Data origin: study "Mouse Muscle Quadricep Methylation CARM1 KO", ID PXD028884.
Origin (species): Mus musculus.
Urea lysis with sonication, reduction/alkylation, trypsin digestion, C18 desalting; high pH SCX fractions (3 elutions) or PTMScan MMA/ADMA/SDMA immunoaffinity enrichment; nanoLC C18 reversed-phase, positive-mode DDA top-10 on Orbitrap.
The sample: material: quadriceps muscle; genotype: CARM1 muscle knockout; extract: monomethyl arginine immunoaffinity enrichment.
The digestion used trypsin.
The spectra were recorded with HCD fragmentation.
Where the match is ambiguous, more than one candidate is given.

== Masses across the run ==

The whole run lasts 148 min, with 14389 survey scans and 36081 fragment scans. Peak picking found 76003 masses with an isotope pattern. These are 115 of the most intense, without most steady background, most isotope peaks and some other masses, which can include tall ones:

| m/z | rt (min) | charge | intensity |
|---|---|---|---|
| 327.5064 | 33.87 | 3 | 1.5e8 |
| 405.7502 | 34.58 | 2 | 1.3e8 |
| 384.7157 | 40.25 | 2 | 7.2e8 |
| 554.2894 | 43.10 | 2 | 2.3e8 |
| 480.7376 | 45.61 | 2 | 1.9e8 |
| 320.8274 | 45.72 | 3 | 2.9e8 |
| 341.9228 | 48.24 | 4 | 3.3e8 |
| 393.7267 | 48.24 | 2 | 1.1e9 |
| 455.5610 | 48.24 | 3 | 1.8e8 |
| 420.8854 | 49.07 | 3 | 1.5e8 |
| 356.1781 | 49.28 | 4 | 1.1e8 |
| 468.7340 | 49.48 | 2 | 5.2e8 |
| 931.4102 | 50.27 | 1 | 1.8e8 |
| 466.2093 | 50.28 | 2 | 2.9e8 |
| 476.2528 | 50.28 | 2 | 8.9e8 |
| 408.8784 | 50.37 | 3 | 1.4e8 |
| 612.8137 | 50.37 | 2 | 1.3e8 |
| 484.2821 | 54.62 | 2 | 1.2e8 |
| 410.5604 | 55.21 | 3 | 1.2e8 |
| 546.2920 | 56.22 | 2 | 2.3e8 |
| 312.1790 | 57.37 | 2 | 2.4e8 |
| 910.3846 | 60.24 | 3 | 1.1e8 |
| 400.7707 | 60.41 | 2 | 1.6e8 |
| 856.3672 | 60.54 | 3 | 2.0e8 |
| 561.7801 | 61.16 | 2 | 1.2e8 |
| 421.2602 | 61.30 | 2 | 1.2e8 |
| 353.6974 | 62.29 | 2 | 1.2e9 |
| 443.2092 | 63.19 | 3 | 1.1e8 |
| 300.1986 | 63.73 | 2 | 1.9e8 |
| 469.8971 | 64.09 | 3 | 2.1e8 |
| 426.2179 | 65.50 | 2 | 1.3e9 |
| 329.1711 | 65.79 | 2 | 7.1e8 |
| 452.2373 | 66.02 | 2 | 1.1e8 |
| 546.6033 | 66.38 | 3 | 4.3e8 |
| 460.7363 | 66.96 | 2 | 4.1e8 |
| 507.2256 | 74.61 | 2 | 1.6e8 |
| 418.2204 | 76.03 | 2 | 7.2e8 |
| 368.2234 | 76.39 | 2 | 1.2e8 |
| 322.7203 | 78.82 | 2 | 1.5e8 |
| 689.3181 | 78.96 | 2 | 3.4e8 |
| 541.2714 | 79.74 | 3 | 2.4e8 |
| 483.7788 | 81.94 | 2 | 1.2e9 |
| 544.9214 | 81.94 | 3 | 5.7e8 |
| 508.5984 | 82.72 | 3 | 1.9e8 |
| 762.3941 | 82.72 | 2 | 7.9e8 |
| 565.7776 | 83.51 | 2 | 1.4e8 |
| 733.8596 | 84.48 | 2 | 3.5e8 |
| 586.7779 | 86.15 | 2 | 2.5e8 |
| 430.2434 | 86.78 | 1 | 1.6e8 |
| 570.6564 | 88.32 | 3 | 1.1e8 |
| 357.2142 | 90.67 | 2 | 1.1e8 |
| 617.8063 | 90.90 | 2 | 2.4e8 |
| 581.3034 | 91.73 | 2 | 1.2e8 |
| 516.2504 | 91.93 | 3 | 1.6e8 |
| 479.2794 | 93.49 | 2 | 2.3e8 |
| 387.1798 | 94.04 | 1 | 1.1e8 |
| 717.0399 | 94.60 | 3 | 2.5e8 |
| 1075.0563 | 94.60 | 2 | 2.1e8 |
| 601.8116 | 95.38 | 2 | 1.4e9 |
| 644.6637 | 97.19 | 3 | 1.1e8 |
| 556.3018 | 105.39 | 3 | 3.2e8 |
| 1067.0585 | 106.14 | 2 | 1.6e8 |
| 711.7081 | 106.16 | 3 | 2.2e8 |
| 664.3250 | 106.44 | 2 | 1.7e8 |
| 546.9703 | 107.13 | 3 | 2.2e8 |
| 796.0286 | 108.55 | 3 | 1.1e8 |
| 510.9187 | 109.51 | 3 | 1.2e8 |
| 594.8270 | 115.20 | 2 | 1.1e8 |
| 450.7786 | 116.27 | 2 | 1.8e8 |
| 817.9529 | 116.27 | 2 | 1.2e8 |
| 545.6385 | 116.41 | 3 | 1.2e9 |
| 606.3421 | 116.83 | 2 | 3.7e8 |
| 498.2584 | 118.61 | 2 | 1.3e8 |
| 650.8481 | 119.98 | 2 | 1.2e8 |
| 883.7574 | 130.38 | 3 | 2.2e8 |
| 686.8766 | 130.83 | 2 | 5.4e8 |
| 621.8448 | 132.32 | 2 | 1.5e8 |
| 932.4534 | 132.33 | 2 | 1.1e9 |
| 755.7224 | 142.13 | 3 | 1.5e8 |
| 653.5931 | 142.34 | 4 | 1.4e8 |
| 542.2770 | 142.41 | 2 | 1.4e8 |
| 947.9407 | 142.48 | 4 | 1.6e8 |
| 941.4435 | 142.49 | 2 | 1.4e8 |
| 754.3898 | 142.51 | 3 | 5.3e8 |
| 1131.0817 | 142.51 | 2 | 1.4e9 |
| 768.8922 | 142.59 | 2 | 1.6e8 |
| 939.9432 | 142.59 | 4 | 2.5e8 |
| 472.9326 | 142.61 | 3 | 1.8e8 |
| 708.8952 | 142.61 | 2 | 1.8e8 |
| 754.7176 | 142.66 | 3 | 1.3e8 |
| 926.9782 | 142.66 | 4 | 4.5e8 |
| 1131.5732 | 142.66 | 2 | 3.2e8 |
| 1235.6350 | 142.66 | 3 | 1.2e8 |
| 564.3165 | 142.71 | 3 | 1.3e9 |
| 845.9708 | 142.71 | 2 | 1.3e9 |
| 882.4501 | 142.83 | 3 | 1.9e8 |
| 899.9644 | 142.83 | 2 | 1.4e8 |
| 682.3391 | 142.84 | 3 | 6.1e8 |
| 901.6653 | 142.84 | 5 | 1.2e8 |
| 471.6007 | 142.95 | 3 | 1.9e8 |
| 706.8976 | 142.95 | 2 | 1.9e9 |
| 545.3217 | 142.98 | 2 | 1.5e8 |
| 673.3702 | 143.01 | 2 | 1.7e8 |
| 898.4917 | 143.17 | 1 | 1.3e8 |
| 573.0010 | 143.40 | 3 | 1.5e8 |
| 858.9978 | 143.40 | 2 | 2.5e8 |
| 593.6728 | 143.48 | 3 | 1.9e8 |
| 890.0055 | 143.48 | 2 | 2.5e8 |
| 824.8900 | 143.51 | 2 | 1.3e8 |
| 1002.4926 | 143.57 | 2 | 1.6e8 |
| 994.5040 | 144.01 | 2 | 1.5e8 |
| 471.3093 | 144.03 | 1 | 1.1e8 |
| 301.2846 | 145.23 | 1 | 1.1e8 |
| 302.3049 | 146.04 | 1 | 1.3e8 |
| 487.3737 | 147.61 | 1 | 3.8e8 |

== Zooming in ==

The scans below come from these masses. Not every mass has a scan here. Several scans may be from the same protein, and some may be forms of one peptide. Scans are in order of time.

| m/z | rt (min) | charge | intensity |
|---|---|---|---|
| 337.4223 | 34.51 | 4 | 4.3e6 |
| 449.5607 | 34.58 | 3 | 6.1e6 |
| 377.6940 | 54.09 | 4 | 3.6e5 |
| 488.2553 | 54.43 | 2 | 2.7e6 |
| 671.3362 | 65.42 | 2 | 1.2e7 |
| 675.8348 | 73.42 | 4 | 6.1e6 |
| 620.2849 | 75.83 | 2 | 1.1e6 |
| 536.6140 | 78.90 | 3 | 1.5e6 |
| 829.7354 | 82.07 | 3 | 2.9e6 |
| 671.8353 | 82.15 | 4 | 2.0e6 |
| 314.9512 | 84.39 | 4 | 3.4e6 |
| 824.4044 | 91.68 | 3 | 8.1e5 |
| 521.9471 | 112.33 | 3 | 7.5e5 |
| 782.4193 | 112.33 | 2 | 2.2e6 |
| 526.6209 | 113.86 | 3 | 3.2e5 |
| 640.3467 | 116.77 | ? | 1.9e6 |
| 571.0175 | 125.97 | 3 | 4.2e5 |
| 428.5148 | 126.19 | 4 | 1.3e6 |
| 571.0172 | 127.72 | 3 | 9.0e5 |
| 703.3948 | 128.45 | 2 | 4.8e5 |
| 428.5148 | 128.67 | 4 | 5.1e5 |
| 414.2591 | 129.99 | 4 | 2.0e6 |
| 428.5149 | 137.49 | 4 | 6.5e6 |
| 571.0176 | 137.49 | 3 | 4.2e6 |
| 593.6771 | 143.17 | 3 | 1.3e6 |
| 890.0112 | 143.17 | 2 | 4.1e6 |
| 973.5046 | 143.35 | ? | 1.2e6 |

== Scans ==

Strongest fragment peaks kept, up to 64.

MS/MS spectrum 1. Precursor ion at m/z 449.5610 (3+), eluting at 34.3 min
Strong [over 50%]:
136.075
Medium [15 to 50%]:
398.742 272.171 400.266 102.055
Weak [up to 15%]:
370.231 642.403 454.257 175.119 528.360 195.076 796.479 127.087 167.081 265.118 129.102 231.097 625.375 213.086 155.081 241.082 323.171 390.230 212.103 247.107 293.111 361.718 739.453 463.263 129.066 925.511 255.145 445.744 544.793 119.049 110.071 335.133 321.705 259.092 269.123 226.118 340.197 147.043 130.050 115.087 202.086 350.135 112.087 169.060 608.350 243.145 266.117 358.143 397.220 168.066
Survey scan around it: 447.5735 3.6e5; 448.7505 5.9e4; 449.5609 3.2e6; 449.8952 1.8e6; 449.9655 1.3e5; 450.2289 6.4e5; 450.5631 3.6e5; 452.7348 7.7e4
Sequences that fit:
#1 EEYEGPNKKPR 99%
Assignments:
* 175.119 = y1
* 272.171 = y2
* 400.266 = y3
* 528.360 = y4
* 642.403 = y5
* 321.705 = y5++
* 739.453 = y6
* 370.231 = y6++
* 796.479 = y7
* 398.742 = y7++
* 925.511 = y8
* 463.263 = y8++
* 544.793 = y9++
* 259.092 = b2
* 255.145 = y2-NH3
* 625.375 = y5-NH3
* 361.718 = y6-NH3++
* 390.230 = y7-NH3++
* 454.257 = y8-H2O++
* 241.082 = b2-H2O
* 102.055 = a1
* 231.097 = a2
* 127.087 = internal GP-CO
* 155.081 = internal GP
* 212.103 = internal PN
* 243.145 = internal NK
* 265.118 = internal EY-CO
* 269.123 = internal GPN
* 293.111 = internal EY
* 340.197 = internal PNK
* 350.135 = internal YEG
* 397.220 = internal GPNK
* 112.087 = R-NH3 immonium
* 136.075 = Y immonium

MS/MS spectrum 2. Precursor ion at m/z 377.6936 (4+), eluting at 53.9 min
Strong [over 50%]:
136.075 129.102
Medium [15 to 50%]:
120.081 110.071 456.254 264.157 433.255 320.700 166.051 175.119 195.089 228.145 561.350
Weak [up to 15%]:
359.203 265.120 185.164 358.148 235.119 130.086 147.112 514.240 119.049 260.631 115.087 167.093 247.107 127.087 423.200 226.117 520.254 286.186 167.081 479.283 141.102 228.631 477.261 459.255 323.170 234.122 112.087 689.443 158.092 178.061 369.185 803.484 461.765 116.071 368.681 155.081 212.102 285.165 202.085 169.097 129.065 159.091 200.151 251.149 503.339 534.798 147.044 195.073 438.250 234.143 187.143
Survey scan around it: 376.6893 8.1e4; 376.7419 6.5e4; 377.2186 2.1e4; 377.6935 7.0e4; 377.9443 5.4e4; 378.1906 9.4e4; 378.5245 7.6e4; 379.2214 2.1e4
Sequences that fit:
#1 EEYEGPNKKPR(me)F 40%
Assignments:
* 433.255 = y3
* 561.350 = y4
* 689.443 = y5
* 803.484 = y6
* 479.283 = y8++
* 534.798 = y9-H2O++
* 120.081 = F immonium
* 136.075 = Y immonium

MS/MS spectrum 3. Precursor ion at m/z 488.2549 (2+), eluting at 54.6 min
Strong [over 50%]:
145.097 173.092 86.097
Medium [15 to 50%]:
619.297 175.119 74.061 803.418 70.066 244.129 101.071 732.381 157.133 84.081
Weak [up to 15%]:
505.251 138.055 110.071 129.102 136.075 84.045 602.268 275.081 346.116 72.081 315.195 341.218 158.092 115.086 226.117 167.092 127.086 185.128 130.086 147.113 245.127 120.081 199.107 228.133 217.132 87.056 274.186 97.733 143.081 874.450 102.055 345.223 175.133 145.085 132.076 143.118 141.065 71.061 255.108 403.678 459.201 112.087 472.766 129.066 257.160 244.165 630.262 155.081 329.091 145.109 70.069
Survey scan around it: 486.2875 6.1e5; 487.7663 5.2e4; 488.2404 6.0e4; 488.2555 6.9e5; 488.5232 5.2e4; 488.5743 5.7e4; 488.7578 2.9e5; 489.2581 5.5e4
Sequences that fit:
#1 TAALNC(cam)AVR 99%
Assignments:
* 175.119 = y1
* 274.186 = y2
* 345.223 = y3
* 505.251 = y4
* 619.297 = y5
* 732.381 = y6
* 803.418 = y7
* 874.450 = y8
* 173.092 = b2
* 244.129 = b3
* 158.092 = y1-NH3
* 257.160 = y2-NH3
* 602.268 = y5-NH3
* 155.081 = b2-H2O
* 226.117 = b3-H2O
* 74.061 = a1
* 145.097 = a2
* 115.086 = internal AA-CO
* 143.081 = internal AA
* 157.133 = internal AL-CO
* 185.128 = internal AL
* 228.133 = internal LN
* 275.081 = internal NC(cam)
* 346.116 = internal NC(cam)A
* 459.201 = internal ALNC(cam)
* 72.081 = V immonium
* 86.097 = L/I immonium
* 87.056 = N immonium
* 112.087 = R-NH3 immonium

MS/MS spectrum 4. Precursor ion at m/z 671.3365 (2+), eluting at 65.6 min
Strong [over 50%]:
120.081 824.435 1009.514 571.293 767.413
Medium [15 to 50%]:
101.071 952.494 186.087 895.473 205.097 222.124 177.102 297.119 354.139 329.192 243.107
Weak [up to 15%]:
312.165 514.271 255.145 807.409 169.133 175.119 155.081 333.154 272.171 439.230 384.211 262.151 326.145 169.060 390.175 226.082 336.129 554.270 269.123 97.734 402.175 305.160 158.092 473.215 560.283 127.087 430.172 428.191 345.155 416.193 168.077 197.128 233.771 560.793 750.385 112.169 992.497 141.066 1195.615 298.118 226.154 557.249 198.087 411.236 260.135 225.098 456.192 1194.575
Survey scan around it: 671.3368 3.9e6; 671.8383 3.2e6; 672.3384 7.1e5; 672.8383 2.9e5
Sequences that fit:
#1 FGQGGAGPVGGQGPR 99%
Assignments:
* 175.119 = y1
* 272.171 = y2
* 329.192 = y3
* 514.271 = y5
* 571.293 = y6
* 767.413 = y8
* 384.211 = y8++
* 824.435 = y9
* 895.473 = y10
* 952.494 = y11
* 1009.514 = y12
* 205.097 = b2
* 333.154 = b3
* 390.175 = b4
* 158.092 = y1-NH3
* 255.145 = y2-NH3
* 312.165 = y3-NH3
* 554.270 = y6-NH3
* 750.385 = y8-NH3
* 807.409 = y9-NH3
* 992.497 = y12-NH3
* 430.172 = b5-NH3
* 557.249 = b7-H2O
* 177.102 = a2
* 305.160 = a3
* 127.087 = internal GP-CO
* 155.081 = internal GP
* 169.133 = internal PV-CO
* 186.087 = internal GQ
* 197.128 = internal PV
* 243.107 = internal GQG
* 439.230 = internal PVGGQ
* 101.071 = Q immonium
* 120.081 = F immonium

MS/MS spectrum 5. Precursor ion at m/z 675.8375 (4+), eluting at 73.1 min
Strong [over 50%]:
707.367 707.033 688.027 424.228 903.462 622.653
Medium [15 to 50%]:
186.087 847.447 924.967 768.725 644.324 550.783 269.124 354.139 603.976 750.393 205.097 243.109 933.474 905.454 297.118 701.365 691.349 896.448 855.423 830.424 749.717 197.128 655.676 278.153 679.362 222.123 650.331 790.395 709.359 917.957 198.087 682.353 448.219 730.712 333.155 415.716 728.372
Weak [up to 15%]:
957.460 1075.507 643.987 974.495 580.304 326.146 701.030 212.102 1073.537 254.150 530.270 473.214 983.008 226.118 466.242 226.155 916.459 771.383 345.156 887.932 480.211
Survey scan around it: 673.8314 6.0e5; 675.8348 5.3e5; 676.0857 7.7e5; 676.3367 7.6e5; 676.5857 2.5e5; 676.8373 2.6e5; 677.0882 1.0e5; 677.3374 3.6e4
Sequences that fit:
#1 FGQGGAGPVGGQGPR(me)GM(ox)GPGTPAGYGR(me)GR 25%
Assignments:
* 679.362 = y6
* 750.393 = y7
* 847.447 = y8
* 424.228 = y8++
* 580.304 = y12++
* 643.987 = y20+++
* 709.359 = y22+++
* 728.372 = y23+++
* 205.097 = b2
* 333.155 = b3
* 771.383 = b9
* 830.424 = y8-NH3
* 415.716 = y8-NH3++
* 466.242 = y9-NH3++
* 186.087 = internal GGA
* 212.102 = internal GPG
* 226.118 = internal AGP
* 243.109 = internal GQG
* 254.150 = internal GPV
* 644.324 = y20+++ iso1

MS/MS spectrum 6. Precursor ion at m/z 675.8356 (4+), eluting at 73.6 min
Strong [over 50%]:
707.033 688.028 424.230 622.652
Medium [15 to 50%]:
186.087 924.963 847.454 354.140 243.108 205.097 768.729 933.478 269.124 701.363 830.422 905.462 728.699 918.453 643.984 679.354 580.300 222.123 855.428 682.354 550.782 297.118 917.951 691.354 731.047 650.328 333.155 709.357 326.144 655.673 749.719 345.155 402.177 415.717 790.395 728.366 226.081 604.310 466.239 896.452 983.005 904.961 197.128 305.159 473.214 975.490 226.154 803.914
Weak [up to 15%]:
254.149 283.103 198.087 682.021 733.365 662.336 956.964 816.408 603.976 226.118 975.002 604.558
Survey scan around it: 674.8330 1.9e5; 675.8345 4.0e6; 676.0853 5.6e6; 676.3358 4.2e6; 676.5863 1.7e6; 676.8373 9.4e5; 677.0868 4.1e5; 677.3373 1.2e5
Sequences that fit:
#1 FGQGGAGPVGGQGPR(me)GM(ox)GPGTPAGYGR(me)GR 25%
Assignments:
* 847.454 = y8
* 424.230 = y8++
* 580.300 = y12++
* 643.984 = y20+++
* 709.357 = y22+++
* 728.366 = y23+++
* 205.097 = b2
* 333.155 = b3
* 662.336 = y6-NH3
* 733.365 = y7-NH3
* 830.422 = y8-NH3
* 415.717 = y8-NH3++
* 466.239 = y9-NH3++
* 956.964 = y20-NH3++
* 305.159 = a3
* 186.087 = internal GGA
* 226.118 = internal AGP
* 243.108 = internal GQG
* 254.149 = internal GPV
* 728.699 = y23+++ iso1

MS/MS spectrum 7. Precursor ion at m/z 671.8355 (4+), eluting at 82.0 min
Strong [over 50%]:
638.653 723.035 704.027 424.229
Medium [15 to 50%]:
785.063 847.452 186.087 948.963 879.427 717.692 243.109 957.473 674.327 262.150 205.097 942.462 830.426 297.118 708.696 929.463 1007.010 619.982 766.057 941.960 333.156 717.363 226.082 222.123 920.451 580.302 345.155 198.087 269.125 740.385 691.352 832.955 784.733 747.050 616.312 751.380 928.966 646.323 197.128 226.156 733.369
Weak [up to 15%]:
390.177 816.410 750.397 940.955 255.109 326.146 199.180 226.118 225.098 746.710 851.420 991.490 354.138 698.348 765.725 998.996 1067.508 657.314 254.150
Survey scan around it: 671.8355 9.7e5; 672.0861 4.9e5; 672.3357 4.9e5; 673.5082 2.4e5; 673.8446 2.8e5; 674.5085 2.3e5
Sequences that fit:
#1 FGQGGAGPVGGQGPR(me)GMGPGTPAGYGR(me)GR 35%
Assignments:
* 750.397 = y7
* 847.452 = y8
* 424.229 = y8++
* 580.302 = y12++
* 674.327 = y14++
* 928.966 = y19++
* 957.473 = y20++
* 638.653 = y20+++
* 1007.010 = y21++
* 704.027 = y22+++
* 723.035 = y23+++
* 746.710 = y24+++
* 765.725 = y25+++
* 784.733 = y26+++
* 205.097 = b2
* 333.156 = b3
* 390.177 = b4
* 733.369 = y7-NH3
* 830.426 = y8-NH3
* 920.451 = y19-NH3++
* 948.963 = y20-NH3++
* 186.087 = internal GQ
* 197.128 = internal PV
* 226.118 = internal AGP
* 243.109 = internal GQG
* 254.150 = internal GPV
* 747.050 = y24+++ iso1
* 766.057 = y25+++ iso1
* 785.063 = y26+++ iso1
* 929.463 = y19++ iso1

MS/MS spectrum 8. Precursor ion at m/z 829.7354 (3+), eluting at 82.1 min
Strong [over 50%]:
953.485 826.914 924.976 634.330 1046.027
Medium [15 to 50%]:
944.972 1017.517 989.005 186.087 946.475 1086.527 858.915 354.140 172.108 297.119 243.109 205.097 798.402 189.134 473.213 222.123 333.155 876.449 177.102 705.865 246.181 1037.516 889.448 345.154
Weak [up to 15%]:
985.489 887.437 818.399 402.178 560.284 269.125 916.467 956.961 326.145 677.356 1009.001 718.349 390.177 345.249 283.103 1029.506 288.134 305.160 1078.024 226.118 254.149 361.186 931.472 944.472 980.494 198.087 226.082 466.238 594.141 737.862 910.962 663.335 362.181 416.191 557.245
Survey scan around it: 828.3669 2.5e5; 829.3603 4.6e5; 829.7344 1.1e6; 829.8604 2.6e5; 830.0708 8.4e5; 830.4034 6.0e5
Sequences that fit:
#1 FGQGGAGPVGGQGPR(me)GM(ox)GPGTPAGYGR(me) 35%
Assignments:
* 189.134 = y1
* 466.238 = y4
* 634.330 = y6
* 889.448 = y9
* 946.475 = y10
* 737.862 = y15++
* 858.915 = y18++
* 985.489 = y21++
* 1078.024 = y24++
* 205.097 = b2
* 333.155 = b3
* 390.177 = b4
* 172.108 = y1-NH3
* 718.349 = y7-NH3
* 1029.506 = y11-CH4SO
* 1086.527 = y12-CH4SO
* 705.865 = y15-CH4SO++
* 826.914 = y18-CH4SO++
* 953.485 = y21-CH4SO++
* 1046.027 = y24-CH4SO++
* 557.245 = b7-H2O
* 177.102 = a2
* 305.160 = a3
* 362.181 = a4
* 186.087 = internal GGA
* 226.118 = internal AGP
* 243.109 = internal GQG
* 254.149 = internal GPV

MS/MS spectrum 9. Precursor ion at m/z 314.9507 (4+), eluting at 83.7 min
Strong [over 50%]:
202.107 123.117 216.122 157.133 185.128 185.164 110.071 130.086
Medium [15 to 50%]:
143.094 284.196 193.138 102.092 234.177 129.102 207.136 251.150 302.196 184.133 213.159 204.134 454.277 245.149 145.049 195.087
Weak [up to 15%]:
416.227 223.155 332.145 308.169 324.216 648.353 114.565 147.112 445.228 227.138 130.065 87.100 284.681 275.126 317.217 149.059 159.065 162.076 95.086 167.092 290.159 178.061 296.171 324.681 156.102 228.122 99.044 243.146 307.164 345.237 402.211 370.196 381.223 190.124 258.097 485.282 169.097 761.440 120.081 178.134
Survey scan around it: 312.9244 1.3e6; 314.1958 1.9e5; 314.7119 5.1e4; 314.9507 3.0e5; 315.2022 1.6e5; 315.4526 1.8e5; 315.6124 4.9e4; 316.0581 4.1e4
Sequences that fit:
#1 AIVIVLGHHLGK 99%
Assignments:
* 147.112 = y1
* 204.134 = y2
* 317.217 = y3
* 454.277 = y4
* 296.171 = y5++
* 648.353 = y6
* 324.681 = y6++
* 761.440 = y7
* 381.223 = y7++
* 185.128 = b2
* 284.196 = b3
* 129.102 = y1-H2O
* 130.086 = y1-NH3
* 157.133 = a2
* 308.169 = internal LGH
* 332.145 = internal GHH
* 445.228 = internal LGHH
* 110.071 = H immonium

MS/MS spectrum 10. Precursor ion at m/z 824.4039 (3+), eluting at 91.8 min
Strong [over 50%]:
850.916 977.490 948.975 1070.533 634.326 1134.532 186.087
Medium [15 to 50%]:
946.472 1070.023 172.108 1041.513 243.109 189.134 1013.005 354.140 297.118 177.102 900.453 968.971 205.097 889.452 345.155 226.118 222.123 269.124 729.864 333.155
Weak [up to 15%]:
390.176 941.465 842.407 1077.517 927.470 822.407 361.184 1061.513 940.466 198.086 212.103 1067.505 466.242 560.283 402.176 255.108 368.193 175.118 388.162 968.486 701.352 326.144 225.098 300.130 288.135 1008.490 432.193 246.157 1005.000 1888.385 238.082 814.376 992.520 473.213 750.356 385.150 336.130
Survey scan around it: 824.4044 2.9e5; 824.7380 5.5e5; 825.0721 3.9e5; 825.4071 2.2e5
Compared with scan 4, this peptide measures about 1129.53 Da heavier. Shared peaks include that scan's b2, b3 and b4. Moved by the same mass, divided by the ion's charge: scan 4's y8++ to 948.975 (y20++ here).
Sequences that fit:
#1 FGQGGAGPVGGQGPR(me)GMGPGTPAGYGR(me) 85%
Assignments:
* 189.134 = y1
* 246.157 = y2
* 466.242 = y4
* 634.326 = y6
* 368.193 = y7++
* 889.452 = y9
* 946.472 = y10
* 1077.517 = y11
* 1134.532 = y12
* 701.352 = y14++
* 729.864 = y15++
* 822.407 = y17++
* 850.916 = y18++
* 900.453 = y19++
* 948.975 = y20++
* 977.490 = y21++
* 1013.005 = y22++
* 1041.513 = y23++
* 1070.023 = y24++
* 205.097 = b2
* 333.155 = b3
* 390.176 = b4
* 172.108 = y1-NH3
* 842.407 = y18-NH3++
* 940.466 = y20-NH3++
* 968.486 = y21-H2O++
* 968.971 = y21-NH3++
* 1061.513 = y24-NH3++
* 177.102 = a2
* 186.087 = internal GQ
* 212.103 = internal GPG
* 226.118 = internal AGP
* 243.109 = internal GQG
* 300.130 = internal GQGG
* 1070.533 = y24++ iso1

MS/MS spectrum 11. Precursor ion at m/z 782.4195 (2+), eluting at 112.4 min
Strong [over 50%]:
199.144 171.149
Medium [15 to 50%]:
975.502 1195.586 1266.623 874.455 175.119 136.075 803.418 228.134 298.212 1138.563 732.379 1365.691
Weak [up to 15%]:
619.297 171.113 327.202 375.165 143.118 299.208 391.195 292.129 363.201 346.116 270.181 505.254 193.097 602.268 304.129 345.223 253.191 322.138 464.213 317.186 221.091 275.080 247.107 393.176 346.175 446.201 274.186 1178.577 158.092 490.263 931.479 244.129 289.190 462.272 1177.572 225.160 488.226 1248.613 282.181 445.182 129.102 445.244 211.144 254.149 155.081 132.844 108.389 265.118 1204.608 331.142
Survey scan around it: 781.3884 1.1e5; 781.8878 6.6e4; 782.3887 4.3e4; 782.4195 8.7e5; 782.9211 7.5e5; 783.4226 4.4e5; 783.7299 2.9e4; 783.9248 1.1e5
Compared with scan 3, this peptide measures about 588.33 Da heavier. Shared peaks include scan 3's y1, y2, y3, y4, y5, y6, y7 and y8.
Sequences that fit:
#1 VVVAGYTAALNC(cam)AVR 99%
Assignments:
* 175.119 = y1
* 274.186 = y2
* 345.223 = y3
* 505.254 = y4
* 619.297 = y5
* 732.379 = y6
* 803.418 = y7
* 874.455 = y8
* 975.502 = y9
* 1138.563 = y10
* 1195.586 = y11
* 1266.623 = y12
* 1365.691 = y13
* 199.144 = b2
* 298.212 = b3
* 158.092 = y1-NH3
* 488.226 = y4-NH3
* 602.268 = y5-NH3
* 1177.572 = y11-H2O
* 1248.613 = y12-H2O
* 171.149 = a2
* 143.118 = internal VA-CO
* 171.113 = internal VA
* 193.097 = internal GY-CO
* 221.091 = internal GY
* 228.134 = internal LN
* 244.129 = internal TAA
* 247.107 = internal YT-H2O
* 265.118 = internal YT
* 270.181 = internal VVA
* 275.080 = internal NC(cam)
* 292.129 = internal AGY
* 304.129 = internal GYT-H2O
* 322.138 = internal GYT
* 327.202 = internal VVAG
* 331.142 = internal C(cam)AV
* 346.116 = internal NC(cam)A
* 391.195 = internal VAGY
* 393.176 = internal AGYT
* 445.182 = internal NC(cam)AV
* 136.075 = Y immonium
* 1178.577 = y11-H2O iso1

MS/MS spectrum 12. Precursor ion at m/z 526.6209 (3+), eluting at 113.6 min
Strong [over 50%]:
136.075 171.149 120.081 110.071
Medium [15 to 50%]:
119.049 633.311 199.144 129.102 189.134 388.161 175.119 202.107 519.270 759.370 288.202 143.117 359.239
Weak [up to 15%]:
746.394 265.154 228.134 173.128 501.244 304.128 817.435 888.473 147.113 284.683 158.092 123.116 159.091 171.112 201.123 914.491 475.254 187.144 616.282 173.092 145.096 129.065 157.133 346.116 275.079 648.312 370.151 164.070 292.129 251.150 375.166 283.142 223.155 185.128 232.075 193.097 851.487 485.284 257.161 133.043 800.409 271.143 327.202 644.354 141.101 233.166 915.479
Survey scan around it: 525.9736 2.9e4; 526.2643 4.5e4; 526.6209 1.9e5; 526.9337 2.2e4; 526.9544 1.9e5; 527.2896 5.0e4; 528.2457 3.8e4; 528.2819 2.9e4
Against scan 11, this peptide measures about 14.02 Da heavier. Recurring here: scan 11's b2. Shifted by that mass: that scan's y1 to 189.134, y2 to 288.202, y3 to 359.239, y4 to 519.270, y5 to 633.311.
Sequences that fit:
#1 VVVAGYTAALNC(cam)AVR(me) 80%
Assignments:
* 189.134 = y1
* 288.202 = y2
* 359.239 = y3
* 519.270 = y4
* 633.311 = y5
* 746.394 = y6
* 817.435 = y7
* 888.473 = y8
* 199.144 = b2
* 616.282 = y5-NH3
* 800.409 = y7-NH3
* 171.149 = a2
* 228.134 = internal VAG
* 292.129 = internal AGY
* 327.202 = internal VVAG
* 346.116 = internal NC(cam)A
* 388.161 = internal LNC(cam)
* 133.043 = C(cam) immonium
* 136.075 = Y immonium

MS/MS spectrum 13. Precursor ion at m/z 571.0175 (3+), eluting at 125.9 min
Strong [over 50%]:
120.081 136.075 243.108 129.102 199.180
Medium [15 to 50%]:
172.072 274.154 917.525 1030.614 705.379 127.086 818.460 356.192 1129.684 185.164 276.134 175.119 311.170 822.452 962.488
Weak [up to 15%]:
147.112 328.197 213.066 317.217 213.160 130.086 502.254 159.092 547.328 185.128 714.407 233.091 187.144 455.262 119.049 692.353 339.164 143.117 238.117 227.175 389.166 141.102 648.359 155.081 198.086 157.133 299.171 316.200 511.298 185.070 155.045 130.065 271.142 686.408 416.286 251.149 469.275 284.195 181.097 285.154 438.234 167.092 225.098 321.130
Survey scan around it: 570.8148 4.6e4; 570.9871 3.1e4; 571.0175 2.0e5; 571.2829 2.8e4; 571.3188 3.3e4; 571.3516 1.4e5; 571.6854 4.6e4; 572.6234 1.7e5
Sequences that fit:
#1 LLGNAIVIVLGHH(cam)LGK 70%
Assignments:
* 147.112 = y1
* 317.217 = y3
* 511.298 = y4
* 648.359 = y5
* 705.379 = y6
* 818.460 = y7
* 917.525 = y8
* 1030.614 = y9
* 1129.684 = y10
* 227.175 = b2
* 284.195 = b3
* 469.275 = b5
* 129.102 = y1-H2O
* 130.086 = y1-NH3
* 199.180 = a2
* 243.108 = internal GNA
* 285.154 = internal LGN
* 299.171 = internal NAI
* 356.192 = internal LGNA
* 389.166 = internal GHH(cam)
* 502.254 = internal LGHH(cam)

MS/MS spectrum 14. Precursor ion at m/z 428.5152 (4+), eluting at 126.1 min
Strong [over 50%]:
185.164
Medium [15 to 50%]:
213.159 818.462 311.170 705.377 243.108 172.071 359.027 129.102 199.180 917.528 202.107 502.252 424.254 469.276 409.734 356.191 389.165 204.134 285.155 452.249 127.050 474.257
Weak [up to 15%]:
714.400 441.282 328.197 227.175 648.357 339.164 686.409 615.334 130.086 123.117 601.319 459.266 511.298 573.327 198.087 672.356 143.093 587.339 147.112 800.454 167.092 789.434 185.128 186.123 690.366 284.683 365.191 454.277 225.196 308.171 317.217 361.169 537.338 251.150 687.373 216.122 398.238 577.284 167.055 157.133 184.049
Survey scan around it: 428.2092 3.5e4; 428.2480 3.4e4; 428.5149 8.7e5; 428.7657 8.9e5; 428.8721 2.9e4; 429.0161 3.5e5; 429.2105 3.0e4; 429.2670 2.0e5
Sequences that fit:
#1 LLGNAIVIVLGHH(cam)LGK 35%
#2 LLGNAIVIVLGH(cam)HLGK 35%
Assignments under the best match:
* 147.112 = y1
* 204.134 = y2
* 317.217 = y3
* 511.298 = y4
* 648.357 = y5
* 705.377 = y6
* 818.462 = y7
* 409.734 = y7++
* 917.528 = y8
* 459.266 = y8++
* 227.175 = b2
* 398.238 = b4
* 469.276 = b5
* 129.102 = y1-H2O
* 130.086 = y1-NH3
* 186.123 = y2-H2O
* 452.249 = b5-NH3
* 199.180 = a2
* 441.282 = a5
* 424.254 = precursor-NH3++++
* 243.108 = internal GNA
* 285.155 = internal LGN
* 308.171 = internal LGH
* 356.191 = internal LGNA
* 365.191 = internal H(cam)LG
* 389.165 = internal GHH(cam)
* 502.252 = internal LGHH(cam)

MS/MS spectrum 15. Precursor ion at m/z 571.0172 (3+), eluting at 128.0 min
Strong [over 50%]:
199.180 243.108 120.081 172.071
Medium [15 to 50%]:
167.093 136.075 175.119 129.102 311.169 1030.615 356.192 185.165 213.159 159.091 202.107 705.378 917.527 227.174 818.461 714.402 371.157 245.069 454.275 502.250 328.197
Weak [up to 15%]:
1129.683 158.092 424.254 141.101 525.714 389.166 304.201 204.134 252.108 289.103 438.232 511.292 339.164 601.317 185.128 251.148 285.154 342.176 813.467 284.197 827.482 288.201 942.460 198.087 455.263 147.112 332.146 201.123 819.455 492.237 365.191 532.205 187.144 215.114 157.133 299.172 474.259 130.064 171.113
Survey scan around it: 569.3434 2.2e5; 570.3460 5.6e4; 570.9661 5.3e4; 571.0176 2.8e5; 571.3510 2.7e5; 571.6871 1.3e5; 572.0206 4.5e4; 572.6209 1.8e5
Compared with scan 9, the neutral mass is about 454.26 Da heavier. Recurring here: that scan's y1, y2 and y4.
Sequences that fit:
#1 LLGNAIVIVLGH(cam)HLGK 50%
#2 LLGNAIVIVLGHH(cam)LGK 20%
Assignments under the best match:
* 147.112 = y1
* 204.134 = y2
* 454.275 = y4
* 705.378 = y6
* 818.461 = y7
* 917.527 = y8
* 1030.615 = y9
* 1129.683 = y10
* 227.174 = b2
* 284.197 = b3
* 129.102 = y1-H2O
* 199.180 = a2
* 243.108 = internal GNA
* 285.154 = internal LGN
* 299.172 = internal NAI
* 356.192 = internal LGNA
* 365.191 = internal LGH(cam)
* 389.166 = internal GH(cam)H
* 502.250 = internal LGH(cam)H

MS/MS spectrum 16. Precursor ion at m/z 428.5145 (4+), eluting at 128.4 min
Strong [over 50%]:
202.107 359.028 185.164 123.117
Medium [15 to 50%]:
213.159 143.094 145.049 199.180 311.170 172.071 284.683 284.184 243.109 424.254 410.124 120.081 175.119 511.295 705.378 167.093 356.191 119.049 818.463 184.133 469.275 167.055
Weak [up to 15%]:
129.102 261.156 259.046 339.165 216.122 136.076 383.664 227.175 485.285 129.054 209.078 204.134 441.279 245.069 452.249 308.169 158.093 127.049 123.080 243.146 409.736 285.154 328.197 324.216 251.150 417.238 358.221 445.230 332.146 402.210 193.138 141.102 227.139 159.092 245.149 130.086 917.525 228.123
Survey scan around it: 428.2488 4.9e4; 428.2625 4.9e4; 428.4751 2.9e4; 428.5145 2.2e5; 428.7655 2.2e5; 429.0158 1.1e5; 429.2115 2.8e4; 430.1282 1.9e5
Sequences that fit:
#1 LLGNAIVIVLGHH(cam)LGK 30%
Assignments:
* 204.134 = y2
* 511.295 = y4
* 705.378 = y6
* 818.463 = y7
* 409.736 = y7++
* 917.525 = y8
* 227.175 = b2
* 469.275 = b5
* 129.102 = y1-H2O
* 130.086 = y1-NH3
* 452.249 = b5-NH3
* 199.180 = a2
* 441.279 = a5
* 424.254 = precursor-NH3++++

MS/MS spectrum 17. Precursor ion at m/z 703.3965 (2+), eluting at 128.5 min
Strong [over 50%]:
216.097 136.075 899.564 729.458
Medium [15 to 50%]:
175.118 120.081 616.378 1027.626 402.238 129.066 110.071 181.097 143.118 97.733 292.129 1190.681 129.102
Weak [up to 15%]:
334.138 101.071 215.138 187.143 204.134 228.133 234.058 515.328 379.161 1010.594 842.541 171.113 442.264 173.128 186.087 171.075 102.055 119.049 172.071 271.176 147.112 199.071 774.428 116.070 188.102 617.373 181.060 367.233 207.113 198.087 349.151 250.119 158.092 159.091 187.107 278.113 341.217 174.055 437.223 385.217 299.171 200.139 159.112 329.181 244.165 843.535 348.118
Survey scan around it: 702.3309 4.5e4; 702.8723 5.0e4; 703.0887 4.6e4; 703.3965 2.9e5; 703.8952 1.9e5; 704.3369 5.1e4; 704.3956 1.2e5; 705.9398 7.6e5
Sequences that fit:
#1 TNYQGILTLNIR 99%
Assignments:
* 175.118 = y1
* 515.328 = y4
* 616.378 = y5
* 729.458 = y6
* 842.541 = y7
* 899.564 = y8
* 1027.626 = y9
* 1190.681 = y10
* 216.097 = b2
* 379.161 = b3
* 158.092 = y1-NH3
* 271.176 = y2-NH3
* 385.217 = y3-NH3
* 1010.594 = y9-NH3
* 198.087 = b2-H2O
* 199.071 = b2-NH3
* 188.102 = a2
* 143.118 = internal GI-CO
* 171.113 = internal GI
* 186.087 = internal QG
* 187.143 = internal LT-CO
* 200.139 = internal LN-CO
* 215.138 = internal LT
* 228.133 = internal LN
* 250.119 = internal NY-CO
* 278.113 = internal NY
* 292.129 = internal YQ
* 299.171 = internal QGI
* 329.181 = internal TLN
* 341.217 = internal LNI
* 349.151 = internal YQG
* 442.264 = internal LTLN
* 101.071 = Q immonium
* 136.075 = Y immonium

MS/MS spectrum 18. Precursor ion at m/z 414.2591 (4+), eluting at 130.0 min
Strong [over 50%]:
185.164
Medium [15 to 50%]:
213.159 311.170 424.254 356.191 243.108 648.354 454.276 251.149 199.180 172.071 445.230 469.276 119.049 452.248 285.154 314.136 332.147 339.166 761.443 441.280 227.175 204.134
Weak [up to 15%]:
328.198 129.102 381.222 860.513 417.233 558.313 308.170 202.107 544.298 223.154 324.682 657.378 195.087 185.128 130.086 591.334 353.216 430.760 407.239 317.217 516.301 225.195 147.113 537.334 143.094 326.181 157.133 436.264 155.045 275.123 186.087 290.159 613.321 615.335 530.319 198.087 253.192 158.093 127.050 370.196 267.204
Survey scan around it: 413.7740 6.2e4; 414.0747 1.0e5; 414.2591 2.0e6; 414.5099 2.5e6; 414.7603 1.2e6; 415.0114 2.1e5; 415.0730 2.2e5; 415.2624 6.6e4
Relative to scan 9, the neutral mass is about 397.23 Da heavier. Recurring here: scan 9's y1, y2, y3, y4, y6, y6++, y7 and y7++.
Sequences that fit:
#1 LLGNAIVIVLGHHLGK 99%
Assignments:
* 147.113 = y1
* 204.134 = y2
* 317.217 = y3
* 454.276 = y4
* 591.334 = y5
* 648.354 = y6
* 324.682 = y6++
* 761.443 = y7
* 381.222 = y7++
* 860.513 = y8
* 430.760 = y8++
* 227.175 = b2
* 469.276 = b5
* 129.102 = y1-H2O
* 130.086 = y1-NH3
* 436.264 = y4-H2O
* 452.248 = b5-NH3
* 199.180 = a2
* 441.280 = a5
* 243.108 = internal GNA
* 285.154 = internal LGN
* 308.170 = internal LGH
* 332.147 = internal GHH
* 356.191 = internal LGNA
* 407.239 = internal VLGH
* 445.230 = internal LGHH

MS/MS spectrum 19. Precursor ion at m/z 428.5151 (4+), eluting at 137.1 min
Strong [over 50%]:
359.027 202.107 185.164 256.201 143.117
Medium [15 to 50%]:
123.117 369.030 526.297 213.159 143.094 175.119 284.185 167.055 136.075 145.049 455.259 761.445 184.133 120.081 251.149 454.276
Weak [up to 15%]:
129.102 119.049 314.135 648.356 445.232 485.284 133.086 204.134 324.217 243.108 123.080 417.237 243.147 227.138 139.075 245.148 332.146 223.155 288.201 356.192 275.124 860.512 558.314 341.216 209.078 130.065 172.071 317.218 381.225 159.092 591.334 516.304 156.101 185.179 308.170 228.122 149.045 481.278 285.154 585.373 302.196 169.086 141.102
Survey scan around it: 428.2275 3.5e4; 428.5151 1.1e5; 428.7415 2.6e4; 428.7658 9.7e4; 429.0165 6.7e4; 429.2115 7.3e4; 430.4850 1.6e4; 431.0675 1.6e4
Against scan 18, this peptide measures about 57.02 Da heavier. Recurring here: scan 18's y2, y3, y4, y5, y6, y7, y7++ and y8. Shifted by that mass: scan 18's b5 to 526.297.
Sequences that fit:
#1 (cam)-LLGNAIVIVLGHHLGK 75%
Assignments:
* 204.134 = y2
* 317.218 = y3
* 454.276 = y4
* 591.334 = y5
* 648.356 = y6
* 761.445 = y7
* 381.225 = y7++
* 860.512 = y8
* 341.216 = b3
* 455.259 = b4
* 526.297 = b5
* 129.102 = y1-H2O
* 143.117 = a1
* 256.201 = a2
* 243.108 = internal GNA
* 285.154 = internal LGN
* 308.170 = internal LGH
* 332.146 = internal GHH
* 356.192 = internal LGNA
* 445.232 = internal LGHH

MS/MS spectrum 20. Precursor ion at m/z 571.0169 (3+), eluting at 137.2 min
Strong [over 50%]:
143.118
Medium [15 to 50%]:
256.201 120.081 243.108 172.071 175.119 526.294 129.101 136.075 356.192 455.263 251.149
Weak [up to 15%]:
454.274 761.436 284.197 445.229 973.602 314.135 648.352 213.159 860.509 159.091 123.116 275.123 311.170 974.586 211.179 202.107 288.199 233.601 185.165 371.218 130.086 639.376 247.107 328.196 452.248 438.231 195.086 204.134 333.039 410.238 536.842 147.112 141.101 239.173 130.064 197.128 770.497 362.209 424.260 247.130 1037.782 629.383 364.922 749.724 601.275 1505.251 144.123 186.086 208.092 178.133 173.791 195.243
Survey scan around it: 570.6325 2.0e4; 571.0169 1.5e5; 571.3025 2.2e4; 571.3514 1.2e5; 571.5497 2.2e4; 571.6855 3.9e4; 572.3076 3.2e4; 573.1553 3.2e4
Relative to scan 18, this peptide measures about 57.02 Da heavier. Shared peaks include scan 18's y1, y2, y4, y6, y7 and y8. Shifted by that mass: scan 18's b2 to 284.197, b5 to 526.294.
Sequences that fit:
#1 (cam)-LLGNAIVIVLGHHLGK 75%
Assignments:
* 147.112 = y1
* 204.134 = y2
* 454.274 = y4
* 648.352 = y6
* 761.436 = y7
* 860.509 = y8
* 973.602 = y9
* 536.842 = y10++
* 284.197 = b2
* 455.263 = b4
* 526.294 = b5
* 639.376 = b6
* 629.383 = b12++
* 129.101 = y1-H2O
* 130.086 = y1-NH3
* 438.231 = b4-NH3
* 143.118 = a1
* 256.201 = a2
* 172.071 = internal GN
* 185.165 = internal IV-CO
* 186.086 = internal NA
* 195.086 = internal GH
* 213.159 = internal IV
* 243.108 = internal GNA
* 247.130 = internal HH-CO
* 251.149 = internal HL
* 275.123 = internal HH
* 356.192 = internal LGNA
* 445.229 = internal LGHH

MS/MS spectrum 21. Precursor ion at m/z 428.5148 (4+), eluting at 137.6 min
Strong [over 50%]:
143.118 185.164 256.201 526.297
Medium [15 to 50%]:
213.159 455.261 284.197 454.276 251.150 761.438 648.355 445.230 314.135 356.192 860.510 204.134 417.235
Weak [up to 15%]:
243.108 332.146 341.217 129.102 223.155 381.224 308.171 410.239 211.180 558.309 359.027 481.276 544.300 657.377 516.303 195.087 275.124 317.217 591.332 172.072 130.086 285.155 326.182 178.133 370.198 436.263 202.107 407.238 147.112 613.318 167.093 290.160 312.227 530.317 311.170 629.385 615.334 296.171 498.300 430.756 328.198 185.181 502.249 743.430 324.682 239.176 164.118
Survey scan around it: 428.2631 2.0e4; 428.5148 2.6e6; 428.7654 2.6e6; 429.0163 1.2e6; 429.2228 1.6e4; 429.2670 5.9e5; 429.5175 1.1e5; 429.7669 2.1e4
Against scan 18, the neutral mass is about 57.02 Da heavier. Recurring here: that scan's y4, y5, y6, y6++, y7, y7++, y8 and y8++. Shifted by that mass: that scan's b2 to 284.197, b5 to 526.297.
Sequences that fit:
#1 (cam)-LLGNAIVIVLGHHLGK 75%
Assignments:
* 147.112 = y1
* 204.134 = y2
* 317.217 = y3
* 454.276 = y4
* 591.332 = y5
* 296.171 = y5++
* 648.355 = y6
* 324.682 = y6++
* 761.438 = y7
* 381.224 = y7++
* 860.510 = y8
* 430.756 = y8++
* 284.197 = b2
* 341.217 = b3
* 455.261 = b4
* 526.297 = b5
* 629.385 = b12++
* 129.102 = y1-H2O
* 130.086 = y1-NH3
* 436.263 = y4-H2O
* 143.118 = a1
* 256.201 = a2
* 498.300 = a5
* 167.093 = internal GH-CO
* 172.072 = internal GN
* 185.164 = internal IV-CO
* 195.087 = internal GH
* 213.159 = internal IV
* 223.155 = internal HL-CO
* 243.108 = internal GNA
* 251.150 = internal HL
* 275.124 = internal HH
* 285.155 = internal LGN
* 308.171 = internal LGH
* 312.227 = internal VIV
* 332.146 = internal GHH
* 356.192 = internal LGNA
* 407.238 = internal VLGH
* 445.230 = internal LGHH

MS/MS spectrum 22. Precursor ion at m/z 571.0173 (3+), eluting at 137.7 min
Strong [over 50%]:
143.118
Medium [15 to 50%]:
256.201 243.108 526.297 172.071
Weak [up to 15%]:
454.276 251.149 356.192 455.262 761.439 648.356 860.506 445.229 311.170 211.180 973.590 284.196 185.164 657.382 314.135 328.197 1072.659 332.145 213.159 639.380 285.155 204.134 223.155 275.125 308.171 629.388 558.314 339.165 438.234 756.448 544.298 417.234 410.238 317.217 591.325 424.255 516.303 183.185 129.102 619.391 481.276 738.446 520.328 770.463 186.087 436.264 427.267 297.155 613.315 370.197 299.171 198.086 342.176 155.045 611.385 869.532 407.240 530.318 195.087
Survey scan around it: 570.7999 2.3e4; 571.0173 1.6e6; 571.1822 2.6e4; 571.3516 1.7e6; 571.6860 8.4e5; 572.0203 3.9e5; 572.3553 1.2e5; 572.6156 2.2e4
Against scan 18, the neutral mass is about 57.02 Da heavier. The peaks in common include scan 18's y2, y3, y4, y6, y7 and y8. Moved by the same mass: scan 18's b2 to 284.196, b5 to 526.297.
Sequences that fit:
#1 (cam)-LLGNAIVIVLGHHLGK 70%
Assignments:
* 204.134 = y2
* 317.217 = y3
* 454.276 = y4
* 648.356 = y6
* 761.439 = y7
* 860.506 = y8
* 973.590 = y9
* 1072.659 = y10
* 284.196 = b2
* 455.262 = b4
* 526.297 = b5
* 639.380 = b6
* 738.446 = b7
* 629.388 = b12++
* 129.102 = y1-H2O
* 436.264 = y4-H2O
* 438.234 = b4-NH3
* 143.118 = a1
* 256.201 = a2
* 427.267 = a4
* 611.385 = a6
* 172.071 = internal GN
* 185.164 = internal IV-CO
* 186.087 = internal NA
* 195.087 = internal GH
* 213.159 = internal IV
* 223.155 = internal HL-CO
* 243.108 = internal GNA
* 251.149 = internal HL
* 275.125 = internal HH
* 285.155 = internal LGN
* 299.171 = internal NAI
* 308.171 = internal LGH
* 332.145 = internal GHH
* 356.192 = internal LGNA
* 407.240 = internal VLGH
* 445.229 = internal LGHH

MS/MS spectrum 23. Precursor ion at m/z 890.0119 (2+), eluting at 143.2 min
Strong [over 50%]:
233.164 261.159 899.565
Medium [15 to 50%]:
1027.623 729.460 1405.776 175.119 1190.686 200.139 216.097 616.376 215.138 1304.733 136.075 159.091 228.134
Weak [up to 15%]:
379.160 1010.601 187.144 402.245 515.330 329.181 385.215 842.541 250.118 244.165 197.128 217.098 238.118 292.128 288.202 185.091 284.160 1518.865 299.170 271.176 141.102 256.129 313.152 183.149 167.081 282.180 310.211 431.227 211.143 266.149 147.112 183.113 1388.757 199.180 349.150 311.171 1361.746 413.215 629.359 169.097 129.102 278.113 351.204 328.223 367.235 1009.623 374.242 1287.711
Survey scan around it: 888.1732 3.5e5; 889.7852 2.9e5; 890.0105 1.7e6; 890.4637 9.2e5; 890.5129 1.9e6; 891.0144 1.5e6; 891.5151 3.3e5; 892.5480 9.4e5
Compared with scan 17, the neutral mass is about 373.23 Da heavier. Shared peaks include scan 17's y1, y4, y5, y6, y7, y8, y9 and y10.
Sequences that fit:
#1 FLITNYQGILTLNIR 99%
Assignments:
* 175.119 = y1
* 288.202 = y2
* 402.245 = y3
* 515.330 = y4
* 616.376 = y5
* 729.460 = y6
* 842.541 = y7
* 899.565 = y8
* 1027.623 = y9
* 1190.686 = y10
* 1304.733 = y11
* 1405.776 = y12
* 1518.865 = y13
* 261.159 = b2
* 374.242 = b3
* 271.176 = y2-NH3
* 385.215 = y3-NH3
* 1010.601 = y9-NH3
* 1287.711 = y11-NH3
* 1388.757 = y12-NH3
* 233.164 = a2
* 187.144 = internal IT-CO
* 197.128 = internal IT-H2O
* 200.139 = internal LN-CO
* 215.138 = internal IT
* 216.097 = internal TN
* 228.134 = internal LN
* 250.118 = internal NY-CO
* 278.113 = internal NY
* 292.128 = internal YQ
* 299.170 = internal QGI
* 310.211 = internal LIT-H2O
* 311.171 = internal ITN-H2O
* 328.223 = internal LIT
* 329.181 = internal ITN
* 349.150 = internal YQG
* 379.160 = internal TNY
* 136.075 = Y immonium

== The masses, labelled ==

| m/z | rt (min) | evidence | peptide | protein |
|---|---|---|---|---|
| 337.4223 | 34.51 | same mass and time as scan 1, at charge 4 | EEYEGPNKKPR | Sfpq |
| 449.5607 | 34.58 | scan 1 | EEYEGPNKKPR | Sfpq |
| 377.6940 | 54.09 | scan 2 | EEYEGPNKKPR(me)F (only a guess) | Sfpq, if the peptide is right |
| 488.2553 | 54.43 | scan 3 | TAALNC(cam)AVR | Mybpc2 |
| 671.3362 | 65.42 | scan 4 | FGQGGAGPVGGQGPR | Sfpq |
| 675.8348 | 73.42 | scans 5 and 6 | FGQGGAGPVGGQGPR(me)GM(ox)GPGTPAGYGR(me)GR (only a guess) | Sfpq, if the peptide is right |
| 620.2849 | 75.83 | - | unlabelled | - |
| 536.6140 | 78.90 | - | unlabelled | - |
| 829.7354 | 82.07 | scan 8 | FGQGGAGPVGGQGPR(me)GM(ox)GPGTPAGYGR(me) (only a guess) | Sfpq, if the peptide is right |
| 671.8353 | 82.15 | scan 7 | FGQGGAGPVGGQGPR(me)GMGPGTPAGYGR(me)GR (only a guess) | Sfpq, if the peptide is right |
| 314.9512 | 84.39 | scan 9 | AIVIVLGHHLGK | Hbb-b2 (or a close relative) |
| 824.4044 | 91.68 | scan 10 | FGQGGAGPVGGQGPR(me)GMGPGTPAGYGR(me) | Sfpq |
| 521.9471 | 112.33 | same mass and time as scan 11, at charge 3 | VVVAGYTAALNC(cam)AVR | Mybpc2 |
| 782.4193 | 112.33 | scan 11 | VVVAGYTAALNC(cam)AVR | Mybpc2 |
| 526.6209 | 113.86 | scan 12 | VVVAGYTAALNC(cam)AVR(me) (uncertain) | Mybpc2, if the peptide is right |
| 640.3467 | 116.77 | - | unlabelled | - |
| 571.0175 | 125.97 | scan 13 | LLGNAIVIVLGHH(cam)LGK (uncertain) | Hbb-b2 (or a close relative), if the peptide is right |
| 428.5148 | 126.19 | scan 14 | LLGNAIVIVLGHH(cam)LGK (only a guess) | Hbb-b2 (or a close relative), if the peptide is right |
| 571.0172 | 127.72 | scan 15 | LLGNAIVIVLGH(cam)HLGK (uncertain) | Hbb-b2 (or a close relative), if the peptide is right |
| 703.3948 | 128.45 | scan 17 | TNYQGILTLNIR | Mybpc2 |
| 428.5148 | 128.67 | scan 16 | LLGNAIVIVLGHH(cam)LGK (only a guess) | Hbb-b2 (or a close relative), if the peptide is right |
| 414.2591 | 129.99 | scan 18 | LLGNAIVIVLGHHLGK | Hbb-b2 (or a close relative) |
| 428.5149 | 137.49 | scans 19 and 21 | (cam)-LLGNAIVIVLGHHLGK (uncertain) | Hbb-b2 (or a close relative), if the peptide is right |
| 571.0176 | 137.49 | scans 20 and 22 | (cam)-LLGNAIVIVLGHHLGK (uncertain) | Hbb-b2 (or a close relative), if the peptide is right |
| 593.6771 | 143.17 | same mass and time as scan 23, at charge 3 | FLITNYQGILTLNIR | Mybpc2 |
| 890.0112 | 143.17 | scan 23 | FLITNYQGILTLNIR | Mybpc2 |
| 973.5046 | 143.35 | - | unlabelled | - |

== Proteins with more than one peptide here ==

- Scans 1, 4 and 10: 3 peptides of Splicing factor, proline- and glutamine-rich (Sfpq, Q8VIJ6). These scans cover residues 659-685 and 688-698 of its 699 residues. Scans 2, 5, 6, 7 and 8 may belong here too.
- Scans 3, 11, 17 and 23: 4 peptides of Myosin-binding protein C, fast-type (Mybpc2, Q5XKE0). These scans cover residues 1053-1067 and 1089-1103 of its 1136 residues. Scan 12 may belong here too.
- Scans 9 and 18: 2 peptides of Hemoglobin subunit beta-2 (Hbb-b2, P02089). These scans cover residues 106-121 of its 147 residues. Scans 13, 14, 15, 16, 19, 20, 21 and 22 may belong here too.